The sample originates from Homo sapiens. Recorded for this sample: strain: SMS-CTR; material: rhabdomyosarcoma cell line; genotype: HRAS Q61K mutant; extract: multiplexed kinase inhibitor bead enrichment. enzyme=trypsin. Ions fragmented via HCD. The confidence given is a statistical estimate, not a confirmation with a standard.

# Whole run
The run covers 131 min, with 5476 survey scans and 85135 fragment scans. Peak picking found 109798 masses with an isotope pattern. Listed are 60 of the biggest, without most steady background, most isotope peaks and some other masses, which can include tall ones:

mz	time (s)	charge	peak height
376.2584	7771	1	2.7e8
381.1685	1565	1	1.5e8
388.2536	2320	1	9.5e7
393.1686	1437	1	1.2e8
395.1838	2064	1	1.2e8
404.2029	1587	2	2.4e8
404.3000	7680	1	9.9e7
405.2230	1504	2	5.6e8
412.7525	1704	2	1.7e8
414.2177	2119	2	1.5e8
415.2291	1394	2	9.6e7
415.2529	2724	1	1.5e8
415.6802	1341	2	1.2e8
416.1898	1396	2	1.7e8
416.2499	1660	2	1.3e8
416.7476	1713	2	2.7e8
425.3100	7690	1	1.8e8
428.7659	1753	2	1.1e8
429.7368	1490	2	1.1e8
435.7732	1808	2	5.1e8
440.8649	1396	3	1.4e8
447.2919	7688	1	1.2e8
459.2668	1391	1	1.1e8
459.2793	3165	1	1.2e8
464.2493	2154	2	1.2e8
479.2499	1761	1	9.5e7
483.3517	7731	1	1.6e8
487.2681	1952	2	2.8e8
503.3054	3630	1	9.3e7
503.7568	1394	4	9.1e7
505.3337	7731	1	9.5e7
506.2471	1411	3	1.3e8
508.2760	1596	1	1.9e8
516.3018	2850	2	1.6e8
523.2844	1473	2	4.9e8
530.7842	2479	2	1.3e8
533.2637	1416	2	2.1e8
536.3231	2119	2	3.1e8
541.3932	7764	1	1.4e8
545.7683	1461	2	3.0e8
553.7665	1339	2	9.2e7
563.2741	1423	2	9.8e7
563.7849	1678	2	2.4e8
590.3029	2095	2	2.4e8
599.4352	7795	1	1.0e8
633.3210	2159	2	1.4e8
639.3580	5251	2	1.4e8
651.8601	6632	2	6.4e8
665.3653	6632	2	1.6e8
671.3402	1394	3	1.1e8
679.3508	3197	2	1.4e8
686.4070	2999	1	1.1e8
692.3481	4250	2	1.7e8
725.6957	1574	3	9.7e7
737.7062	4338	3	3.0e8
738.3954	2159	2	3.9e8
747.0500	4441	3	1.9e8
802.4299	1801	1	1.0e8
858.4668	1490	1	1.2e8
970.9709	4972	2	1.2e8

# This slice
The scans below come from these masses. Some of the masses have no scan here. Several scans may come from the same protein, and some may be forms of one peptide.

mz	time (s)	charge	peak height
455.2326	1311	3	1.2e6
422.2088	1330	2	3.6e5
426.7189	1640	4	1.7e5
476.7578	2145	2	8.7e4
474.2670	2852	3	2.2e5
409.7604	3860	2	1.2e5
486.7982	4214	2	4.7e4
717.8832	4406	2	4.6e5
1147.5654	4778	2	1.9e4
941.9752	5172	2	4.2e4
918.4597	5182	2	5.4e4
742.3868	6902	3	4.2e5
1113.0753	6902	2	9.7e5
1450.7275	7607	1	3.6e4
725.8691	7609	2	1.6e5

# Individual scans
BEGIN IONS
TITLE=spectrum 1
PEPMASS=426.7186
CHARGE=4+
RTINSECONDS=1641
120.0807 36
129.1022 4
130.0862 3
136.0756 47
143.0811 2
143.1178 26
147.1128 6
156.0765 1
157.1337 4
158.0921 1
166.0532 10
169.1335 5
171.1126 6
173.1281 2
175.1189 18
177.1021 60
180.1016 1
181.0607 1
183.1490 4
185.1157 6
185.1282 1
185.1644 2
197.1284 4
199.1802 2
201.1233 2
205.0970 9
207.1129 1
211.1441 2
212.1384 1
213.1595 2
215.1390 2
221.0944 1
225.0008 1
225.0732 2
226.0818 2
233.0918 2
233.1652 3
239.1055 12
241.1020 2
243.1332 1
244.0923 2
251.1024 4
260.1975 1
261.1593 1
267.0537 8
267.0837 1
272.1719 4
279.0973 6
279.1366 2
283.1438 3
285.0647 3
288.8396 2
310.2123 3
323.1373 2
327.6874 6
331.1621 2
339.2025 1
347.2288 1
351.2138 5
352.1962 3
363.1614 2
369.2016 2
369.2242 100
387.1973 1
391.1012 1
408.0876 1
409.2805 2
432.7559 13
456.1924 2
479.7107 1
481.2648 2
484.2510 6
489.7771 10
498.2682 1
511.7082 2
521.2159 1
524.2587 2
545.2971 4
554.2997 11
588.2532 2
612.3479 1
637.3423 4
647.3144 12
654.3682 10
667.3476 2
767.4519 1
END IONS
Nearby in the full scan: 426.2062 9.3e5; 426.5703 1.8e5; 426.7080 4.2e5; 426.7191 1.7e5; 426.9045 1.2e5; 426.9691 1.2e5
Candidate: AAPVLVIEADHHM(+15.99)ER (tentative)
Annotated peaks:
  175.1189 y1
  588.2532 y4
  143.0811 b2
  511.7082 y8-H2O++
  524.2587 y4-CH4SO
  331.1621 y5-CH4SO++
  363.1614 y5++
  456.1924 y7++
  339.2025 b4
  158.0921 y1-NH3
  387.1973 y3-CH4SO
  212.1384 a3

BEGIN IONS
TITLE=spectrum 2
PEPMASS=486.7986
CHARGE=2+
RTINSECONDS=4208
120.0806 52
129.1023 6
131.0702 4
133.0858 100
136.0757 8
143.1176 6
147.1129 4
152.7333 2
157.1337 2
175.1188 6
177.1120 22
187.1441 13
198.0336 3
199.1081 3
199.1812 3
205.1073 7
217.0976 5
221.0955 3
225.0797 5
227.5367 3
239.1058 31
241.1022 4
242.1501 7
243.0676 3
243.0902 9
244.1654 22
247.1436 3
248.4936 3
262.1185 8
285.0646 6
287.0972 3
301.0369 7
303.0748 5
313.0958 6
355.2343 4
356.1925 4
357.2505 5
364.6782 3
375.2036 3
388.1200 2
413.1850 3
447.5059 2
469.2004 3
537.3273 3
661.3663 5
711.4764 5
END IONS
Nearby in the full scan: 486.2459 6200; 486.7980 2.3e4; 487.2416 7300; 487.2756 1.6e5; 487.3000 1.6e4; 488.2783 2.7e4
Candidate: FNLQILPK (fair)
Annotated peaks:
  120.0806 imm F
  244.1654 y2
  262.1185 b2
  129.1023 y1-H2O
  711.4764 y6
  357.2505 y3
  355.2343 internal-LQI
  147.1129 y1
  356.1925 internal-NLQ
  375.2036 b3

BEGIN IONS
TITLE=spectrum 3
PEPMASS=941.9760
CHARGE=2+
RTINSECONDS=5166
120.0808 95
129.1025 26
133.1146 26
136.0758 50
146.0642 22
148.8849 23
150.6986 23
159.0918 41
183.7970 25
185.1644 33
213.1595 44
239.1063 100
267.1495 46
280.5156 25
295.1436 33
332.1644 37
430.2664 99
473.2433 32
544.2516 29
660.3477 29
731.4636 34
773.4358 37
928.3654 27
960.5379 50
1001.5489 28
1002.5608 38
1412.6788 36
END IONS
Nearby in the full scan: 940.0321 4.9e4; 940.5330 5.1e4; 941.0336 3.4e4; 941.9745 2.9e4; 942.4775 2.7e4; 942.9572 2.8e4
Candidate: FFSNATDVEVLTEPVSK (good)
Annotated peaks:
  430.2664 y4
  120.0808 imm F
  267.1495 a2
  773.4358 y7
  295.1436 b2
  660.3477 y6
  1001.5489 y9
  129.1025 y1-H2O

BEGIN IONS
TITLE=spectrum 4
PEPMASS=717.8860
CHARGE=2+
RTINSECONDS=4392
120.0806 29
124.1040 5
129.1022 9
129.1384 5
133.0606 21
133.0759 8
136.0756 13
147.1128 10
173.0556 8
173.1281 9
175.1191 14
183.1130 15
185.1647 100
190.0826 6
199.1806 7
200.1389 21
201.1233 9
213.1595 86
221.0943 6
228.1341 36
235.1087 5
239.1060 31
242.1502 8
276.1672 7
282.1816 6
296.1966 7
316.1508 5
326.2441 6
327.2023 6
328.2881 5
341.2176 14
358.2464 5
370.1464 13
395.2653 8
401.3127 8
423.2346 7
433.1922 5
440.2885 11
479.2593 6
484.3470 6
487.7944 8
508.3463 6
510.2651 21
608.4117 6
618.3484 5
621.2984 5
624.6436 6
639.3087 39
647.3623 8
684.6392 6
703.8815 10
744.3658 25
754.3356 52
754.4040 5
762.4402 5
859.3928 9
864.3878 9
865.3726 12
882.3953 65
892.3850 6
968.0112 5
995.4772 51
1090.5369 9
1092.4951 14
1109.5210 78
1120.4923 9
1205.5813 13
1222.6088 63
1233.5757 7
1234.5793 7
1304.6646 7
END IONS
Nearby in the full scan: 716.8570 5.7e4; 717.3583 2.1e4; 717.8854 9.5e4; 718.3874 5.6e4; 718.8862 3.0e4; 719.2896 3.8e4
Candidate: LVLNLQDESFTR (firm)
Annotated peaks:
  185.1647 a2
  213.1595 b2
  1109.5210 y9
  882.3953 y7
  1222.6088 y10
  754.3356 y6
  995.4772 y8
  639.3087 y5
  228.1341 internal-LN
  120.0806 imm F
  200.1389 internal-LN-CO
  510.2651 y4
  341.2176 internal-LNL
  1092.4951 y9-NH3
  175.1191 y1
  1205.5813 y10-NH3
  865.3726 y7-NH3
  440.2885 b4
  864.3878 y7-H2O
  242.1502 internal-LQ
  276.1672 y2
  423.2346 y3
  327.2023 internal-VLN
  326.2441 b3
  621.2984 y5-H2O
  235.1087 internal-SF
  433.1922 y7-NH3++

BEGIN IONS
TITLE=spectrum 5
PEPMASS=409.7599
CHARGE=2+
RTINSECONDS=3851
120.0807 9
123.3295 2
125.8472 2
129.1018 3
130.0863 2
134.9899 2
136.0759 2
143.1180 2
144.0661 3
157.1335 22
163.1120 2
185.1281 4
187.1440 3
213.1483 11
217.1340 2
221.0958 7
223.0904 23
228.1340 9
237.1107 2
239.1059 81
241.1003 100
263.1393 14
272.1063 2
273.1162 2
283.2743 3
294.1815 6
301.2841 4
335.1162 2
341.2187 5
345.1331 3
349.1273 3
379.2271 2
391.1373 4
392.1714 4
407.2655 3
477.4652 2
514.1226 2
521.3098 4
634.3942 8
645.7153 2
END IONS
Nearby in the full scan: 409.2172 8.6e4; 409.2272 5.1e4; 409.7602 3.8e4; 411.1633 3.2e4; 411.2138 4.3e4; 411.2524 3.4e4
Candidate: AIINLFK (fair)
Annotated peaks:
  157.1335 a2
  120.0807 imm F
  634.3942 y5
  294.1815 y2
  185.1281 b2
  521.3098 y4
  129.1018 y1-H2O
  407.2655 y3
  130.0863 y1-NH3

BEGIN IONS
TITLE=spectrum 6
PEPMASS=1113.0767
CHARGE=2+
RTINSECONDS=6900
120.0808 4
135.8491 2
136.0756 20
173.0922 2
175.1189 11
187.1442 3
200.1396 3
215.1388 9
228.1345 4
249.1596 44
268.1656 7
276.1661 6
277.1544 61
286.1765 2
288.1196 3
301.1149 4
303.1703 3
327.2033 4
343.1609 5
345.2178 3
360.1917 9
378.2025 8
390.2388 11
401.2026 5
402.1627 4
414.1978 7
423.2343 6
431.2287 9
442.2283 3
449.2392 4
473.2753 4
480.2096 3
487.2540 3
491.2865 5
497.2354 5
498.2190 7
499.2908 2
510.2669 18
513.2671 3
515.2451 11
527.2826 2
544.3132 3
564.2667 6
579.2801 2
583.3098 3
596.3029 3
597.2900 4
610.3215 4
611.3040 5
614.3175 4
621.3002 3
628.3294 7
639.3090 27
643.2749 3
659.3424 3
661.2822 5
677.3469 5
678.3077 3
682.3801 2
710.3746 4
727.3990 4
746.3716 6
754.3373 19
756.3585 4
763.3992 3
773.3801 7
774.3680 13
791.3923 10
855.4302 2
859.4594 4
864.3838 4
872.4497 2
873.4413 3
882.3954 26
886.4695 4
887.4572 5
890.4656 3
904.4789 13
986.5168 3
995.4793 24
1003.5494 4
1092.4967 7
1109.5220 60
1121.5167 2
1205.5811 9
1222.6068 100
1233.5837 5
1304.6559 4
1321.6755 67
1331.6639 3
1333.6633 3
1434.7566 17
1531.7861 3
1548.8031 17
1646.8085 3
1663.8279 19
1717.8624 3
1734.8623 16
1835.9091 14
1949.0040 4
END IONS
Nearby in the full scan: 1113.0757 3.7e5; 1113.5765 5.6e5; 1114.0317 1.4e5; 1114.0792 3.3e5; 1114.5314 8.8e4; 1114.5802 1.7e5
Relative to scan 4, this peptide measures about 790.38 Da heavier. The peaks in common include scan 4's y3, y4, y5, y6, y7, y8, y9 and y10. Shifted by that mass: scan 4's b2 to 1003.5494 (b9 here).
Candidate: IYLTADNLVLNLQDESFTR (firm)
Annotated peaks:
  1222.6068 y10
  1321.6755 y11
  277.1544 b2
  1109.5220 y9
  249.1596 a2
  639.3090 y5
  882.3954 y7
  995.4793 y8
  136.0756 imm Y
  1663.8279 y14
  754.3373 y6
  510.2669 y4
  1548.8031 y13
  1434.7566 y12
  1734.8623 y15
  1835.9091 y16
  774.3680 b7-NH3
  904.4789 b8
  390.2388 b3
  175.1189 y1
  791.3923 b7
  360.1917 internal-YLT-H2O
  215.1388 internal-LT
  1205.5811 y10-NH3
  378.2025 internal-YLT
  268.1656 internal-LTA-H2O
  1092.4967 y9-NH3
  414.1978 internal-ADNL
  773.3801 b7-H2O
  276.1661 y2
  423.2343 y3
  343.1609 internal-DNL
  677.3469 b6
  401.2026 internal-LTAD
  491.2865 b4
  887.4572 b8-NH3
  473.2753 b4-H2O
  864.3838 y7-H2O
  1003.5494 b9
  301.1149 internal-ADN
  449.2392 internal-YLTA
  120.0808 imm F
  402.1627 internal-TADN
  1304.6559 y11-NH3
  228.1345 internal-NL
  327.2033 internal-NLV
  1949.0040 y17
  886.4695 b8-H2O
  1646.8085 y14-NH3
  621.3002 y5-H2O
  544.3132 b5-H2O
  288.1196 internal-TAD
  200.1396 internal-NL-CO
  659.3424 b6-H2O
  763.3992 a7
  442.2283 internal-DNLV
  1531.7861 y13-NH3
  187.1442 internal-LT-CO
  986.5168 b9-NH3
  286.1765 internal-LTA
  173.0922 internal-TA

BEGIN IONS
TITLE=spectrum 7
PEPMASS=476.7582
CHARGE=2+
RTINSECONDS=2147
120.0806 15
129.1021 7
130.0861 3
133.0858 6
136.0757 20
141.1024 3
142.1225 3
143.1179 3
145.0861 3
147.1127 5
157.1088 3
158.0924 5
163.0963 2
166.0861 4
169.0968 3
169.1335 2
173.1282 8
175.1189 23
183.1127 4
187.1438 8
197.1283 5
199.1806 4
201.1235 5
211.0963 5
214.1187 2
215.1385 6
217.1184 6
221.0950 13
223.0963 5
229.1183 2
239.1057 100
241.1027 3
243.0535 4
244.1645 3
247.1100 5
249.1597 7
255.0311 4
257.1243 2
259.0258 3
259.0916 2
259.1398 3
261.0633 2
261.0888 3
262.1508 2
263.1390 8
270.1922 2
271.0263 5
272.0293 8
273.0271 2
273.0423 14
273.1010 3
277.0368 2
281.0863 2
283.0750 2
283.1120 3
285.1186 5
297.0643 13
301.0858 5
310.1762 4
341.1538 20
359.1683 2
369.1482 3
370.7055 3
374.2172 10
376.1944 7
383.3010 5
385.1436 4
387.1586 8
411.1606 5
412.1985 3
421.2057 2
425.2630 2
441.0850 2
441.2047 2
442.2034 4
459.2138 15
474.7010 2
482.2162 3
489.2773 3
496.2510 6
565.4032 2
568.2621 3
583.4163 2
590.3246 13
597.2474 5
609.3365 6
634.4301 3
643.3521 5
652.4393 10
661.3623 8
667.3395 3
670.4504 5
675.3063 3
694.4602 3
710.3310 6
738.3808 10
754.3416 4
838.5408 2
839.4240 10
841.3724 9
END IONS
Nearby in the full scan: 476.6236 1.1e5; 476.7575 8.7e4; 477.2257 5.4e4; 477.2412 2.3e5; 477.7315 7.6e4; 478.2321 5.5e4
Candidate: ITELSFSR (good)
Annotated peaks:
  175.1189 y1
  120.0806 imm F
  738.3808 y6
  839.4240 y7
  187.1438 a2
  496.2510 y4
  609.3365 y5
  215.1385 b2
  158.0924 y1-NH3
  197.1283 b2-H2O
  157.1088 y1-H2O
  262.1508 y2

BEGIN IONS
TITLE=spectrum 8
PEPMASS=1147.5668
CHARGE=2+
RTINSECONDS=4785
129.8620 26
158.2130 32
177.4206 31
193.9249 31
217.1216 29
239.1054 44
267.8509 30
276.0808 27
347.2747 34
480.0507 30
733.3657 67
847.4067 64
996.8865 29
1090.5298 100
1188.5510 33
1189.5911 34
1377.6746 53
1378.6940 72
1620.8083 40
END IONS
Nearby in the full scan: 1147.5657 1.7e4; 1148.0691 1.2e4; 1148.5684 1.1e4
Candidate: SVSSLAEGSVTSVGSVNPAENFR (good)
Annotated peaks:
  1090.5298 y10
  733.3657 y6
  847.4067 y7
  1377.6746 y13
  1620.8083 y16
  1189.5911 y11

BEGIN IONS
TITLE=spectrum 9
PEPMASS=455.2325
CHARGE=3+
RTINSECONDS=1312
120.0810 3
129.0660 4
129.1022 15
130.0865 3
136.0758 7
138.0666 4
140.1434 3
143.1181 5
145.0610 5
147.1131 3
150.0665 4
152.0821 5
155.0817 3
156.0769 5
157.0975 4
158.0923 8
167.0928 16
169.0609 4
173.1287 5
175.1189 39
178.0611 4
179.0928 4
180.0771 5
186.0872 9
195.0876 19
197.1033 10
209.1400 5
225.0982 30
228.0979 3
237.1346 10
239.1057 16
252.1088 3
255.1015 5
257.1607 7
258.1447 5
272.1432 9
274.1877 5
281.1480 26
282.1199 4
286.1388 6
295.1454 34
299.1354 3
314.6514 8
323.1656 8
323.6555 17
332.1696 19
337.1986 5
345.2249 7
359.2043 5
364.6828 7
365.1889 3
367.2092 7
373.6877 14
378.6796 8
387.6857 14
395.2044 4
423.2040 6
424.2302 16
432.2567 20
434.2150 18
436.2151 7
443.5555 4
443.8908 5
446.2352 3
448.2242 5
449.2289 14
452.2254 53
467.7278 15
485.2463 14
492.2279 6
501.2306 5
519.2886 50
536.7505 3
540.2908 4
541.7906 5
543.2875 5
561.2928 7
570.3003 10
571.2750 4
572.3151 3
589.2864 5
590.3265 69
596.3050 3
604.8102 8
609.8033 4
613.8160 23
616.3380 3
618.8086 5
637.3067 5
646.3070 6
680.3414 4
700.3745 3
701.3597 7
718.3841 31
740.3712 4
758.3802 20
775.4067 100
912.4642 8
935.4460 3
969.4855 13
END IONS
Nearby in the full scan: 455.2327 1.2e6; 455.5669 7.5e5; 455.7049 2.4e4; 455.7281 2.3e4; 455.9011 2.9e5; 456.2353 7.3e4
Candidate: HSGIGHGQASSAVR (firm)
Annotated peaks:
  775.4067 y8
  590.3265 y6
  452.2254 b5
  519.2886 y5
  175.1189 y1
  295.1454 b6++
  718.3841 y7
  225.0982 b2
  613.8160 y13++
  432.2567 y4
  758.3802 y8-NH3
  195.0876 internal-GH
  434.2150 b5-H2O
  323.6555 b7++
  167.0928 internal-GH-CO
  424.2302 a5
  485.2463 y10++
  449.2289 precursor-H2O+++
  387.6857 b8++
  969.4855 y10
  570.3003 y12++
  197.1033 a2
  186.0872 internal-GQ
  378.6796 b8-H2O++
  912.4642 y9
  604.8102 y13-H2O++
  158.0923 y1-NH3
  314.6514 b7-H2O++
  257.1607 y2-NH3
  561.2928 y12-H2O++
  701.3597 y7-NH3
  345.2249 y3
  367.2092 a4
  286.1388 b6-H2O++
  646.3070 b7
  423.2040 b9++
  501.2306 b11-H2O++
  448.2242 y9-NH3++
  258.1447 internal-SGI
  145.0610 internal-SG
  274.1877 y2
  589.2864 b6
  541.7906 y11++
  395.2044 b4
  282.1199 b3
  571.2750 b6-H2O
  536.7505 b12-H2O++
  572.3151 y6-H2O
  700.3745 y7-H2O
  252.1088 internal-GHG

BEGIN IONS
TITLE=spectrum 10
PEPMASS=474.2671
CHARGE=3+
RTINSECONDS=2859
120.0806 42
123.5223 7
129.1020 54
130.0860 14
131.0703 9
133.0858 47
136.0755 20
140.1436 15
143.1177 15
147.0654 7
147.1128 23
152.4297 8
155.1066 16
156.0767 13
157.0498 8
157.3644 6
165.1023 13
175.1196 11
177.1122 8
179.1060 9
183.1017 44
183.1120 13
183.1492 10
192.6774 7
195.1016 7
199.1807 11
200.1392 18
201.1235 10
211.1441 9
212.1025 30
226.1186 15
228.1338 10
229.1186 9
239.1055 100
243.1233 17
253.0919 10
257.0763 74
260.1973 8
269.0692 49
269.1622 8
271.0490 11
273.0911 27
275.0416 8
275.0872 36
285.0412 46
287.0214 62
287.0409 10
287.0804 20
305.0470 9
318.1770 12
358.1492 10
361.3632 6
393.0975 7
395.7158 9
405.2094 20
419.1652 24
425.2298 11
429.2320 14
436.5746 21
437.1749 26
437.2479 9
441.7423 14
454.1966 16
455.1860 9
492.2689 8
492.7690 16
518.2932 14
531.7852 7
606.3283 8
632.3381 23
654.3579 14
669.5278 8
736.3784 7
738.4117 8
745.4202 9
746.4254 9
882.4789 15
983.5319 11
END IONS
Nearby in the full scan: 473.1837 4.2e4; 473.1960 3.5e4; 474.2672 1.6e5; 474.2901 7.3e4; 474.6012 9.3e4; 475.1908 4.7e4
Candidate: LPNLTHLNLSGNK (good)
Annotated peaks:
  129.1020 y1-H2O
  147.1128 y1
  632.3381 y6
  436.5746 y12+++
  405.2094 y4
  882.4789 y8
  518.2932 y5
  654.3579 y12++
  441.7423 y8++
  130.0860 y1-NH3
  318.1770 y3
  983.5319 y9
  183.1492 a2
  211.1441 b2
  745.4202 y7
  492.2689 y9++

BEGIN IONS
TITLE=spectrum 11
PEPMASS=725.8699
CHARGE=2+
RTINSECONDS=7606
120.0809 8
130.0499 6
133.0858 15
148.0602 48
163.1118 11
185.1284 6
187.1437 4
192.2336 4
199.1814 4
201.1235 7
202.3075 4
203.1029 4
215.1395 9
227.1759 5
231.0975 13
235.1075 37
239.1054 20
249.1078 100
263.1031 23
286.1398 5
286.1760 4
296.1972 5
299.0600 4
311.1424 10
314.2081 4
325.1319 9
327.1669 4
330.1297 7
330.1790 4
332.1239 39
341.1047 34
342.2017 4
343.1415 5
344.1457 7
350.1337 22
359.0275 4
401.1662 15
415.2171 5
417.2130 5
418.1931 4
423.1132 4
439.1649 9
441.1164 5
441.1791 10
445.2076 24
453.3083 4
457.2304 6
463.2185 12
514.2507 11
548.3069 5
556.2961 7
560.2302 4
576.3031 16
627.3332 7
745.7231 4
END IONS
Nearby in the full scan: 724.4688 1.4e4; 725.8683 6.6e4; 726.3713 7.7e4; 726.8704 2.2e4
Candidate: DFSLILDDVAITE (firm)
Annotated peaks:
  249.1078 y2
  148.0602 y1
  332.1239 b3-H2O
  235.1075 a2
  445.2076 b4-H2O
  263.1031 b2
  350.1337 b3
  576.3031 b5
  401.1662 internal-DDVA
  231.0975 y2-H2O
  463.2185 b4
  215.1395 internal-IT
  120.0809 imm F
  344.1457 internal-LDD
  201.1235 internal-SL
  330.1297 internal-DDV
  130.0499 y1-H2O
  457.2304 internal-ILDD
  185.1284 internal-AI
  286.1398 internal-DVA
  415.2171 y4-H2O
  227.1759 internal-LI
  296.1972 internal-SLI-H2O
  548.3069 a5
  286.1760 internal-AIT
  314.2081 internal-SLI
  187.1437 internal-IT-CO
  199.1814 internal-LI-CO
  342.2017 internal-ILD

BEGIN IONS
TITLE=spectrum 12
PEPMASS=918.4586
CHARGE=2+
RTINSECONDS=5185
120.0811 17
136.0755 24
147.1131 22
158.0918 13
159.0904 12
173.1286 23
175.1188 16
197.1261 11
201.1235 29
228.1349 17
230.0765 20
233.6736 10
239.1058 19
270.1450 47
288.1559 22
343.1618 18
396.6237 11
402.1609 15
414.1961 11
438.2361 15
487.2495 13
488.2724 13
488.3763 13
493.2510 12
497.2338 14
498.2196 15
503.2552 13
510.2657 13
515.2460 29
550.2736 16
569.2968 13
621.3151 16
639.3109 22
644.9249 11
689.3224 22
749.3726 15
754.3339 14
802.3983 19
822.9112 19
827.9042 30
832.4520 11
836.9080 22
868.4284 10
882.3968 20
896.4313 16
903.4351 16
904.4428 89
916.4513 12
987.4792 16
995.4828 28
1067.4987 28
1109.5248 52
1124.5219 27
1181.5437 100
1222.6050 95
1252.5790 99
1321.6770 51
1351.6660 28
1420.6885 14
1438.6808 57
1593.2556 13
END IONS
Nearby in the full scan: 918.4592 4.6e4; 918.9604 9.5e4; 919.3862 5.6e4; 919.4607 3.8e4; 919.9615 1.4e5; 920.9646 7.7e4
Relative to scan 6, this peptide measures about 389.24 Da lighter. Shared peaks include that scan's y4, y5, y6, y7, y8, y9, y10 and y11. Shifted by that mass: that scan's b7 to 402.1609 (b4 here), b8 to 515.2460 (b5 here).
Candidate: TADNLVLNLQDESFTR (firm)
Annotated peaks:
  1222.6050 y10
  1109.5248 y9
  1321.6770 y11
  515.2460 b5
  995.4828 y8
  639.3109 y5
  882.3968 y7
  343.1618 internal-DNL
  120.0811 imm F
  175.1188 y1
  498.2196 b5-NH3
  402.1609 b4
  497.2338 b5-H2O
  754.3339 y6
  510.2657 y4
  158.0918 y1-NH3
  487.2495 a5
  414.1961 internal-ADNL

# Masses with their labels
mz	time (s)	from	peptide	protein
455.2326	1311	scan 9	HSGIGHGQASSAVR	FLG, a contaminant
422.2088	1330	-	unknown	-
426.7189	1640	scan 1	AAPVLVIEADHHM(+15.99)ER (uncertain)	TK2, if the peptide is right
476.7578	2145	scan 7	ITELSFSR	PHB2
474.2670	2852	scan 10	LPNLTHLNLSGNK	ANP32B
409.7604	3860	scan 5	AIINLFK (uncertain)	FLG, a contaminant, if the peptide is right
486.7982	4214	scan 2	FNLQILPK (uncertain)	EIF3D, if the peptide is right
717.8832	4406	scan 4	LVLNLQDESFTR	PHB2
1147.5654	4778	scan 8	SVSSLAEGSVTSVGSVNPAENFR	XRCC5
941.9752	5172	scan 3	FFSNATDVEVLTEPVSK	TK2
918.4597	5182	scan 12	TADNLVLNLQDESFTR	PHB2
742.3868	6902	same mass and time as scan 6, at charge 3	IYLTADNLVLNLQDESFTR	PHB2
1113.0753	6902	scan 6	IYLTADNLVLNLQDESFTR	PHB2
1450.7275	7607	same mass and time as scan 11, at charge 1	DFSLILDDVAITE	PHB2
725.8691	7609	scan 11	DFSLILDDVAITE	PHB2

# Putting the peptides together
- Scans 4, 6, 7, 11 and 12: 5 peptides of Prohibitin-2 (PHB2, Q99623). These scans cover residues 174-191 and 271-289 of its 299 residues.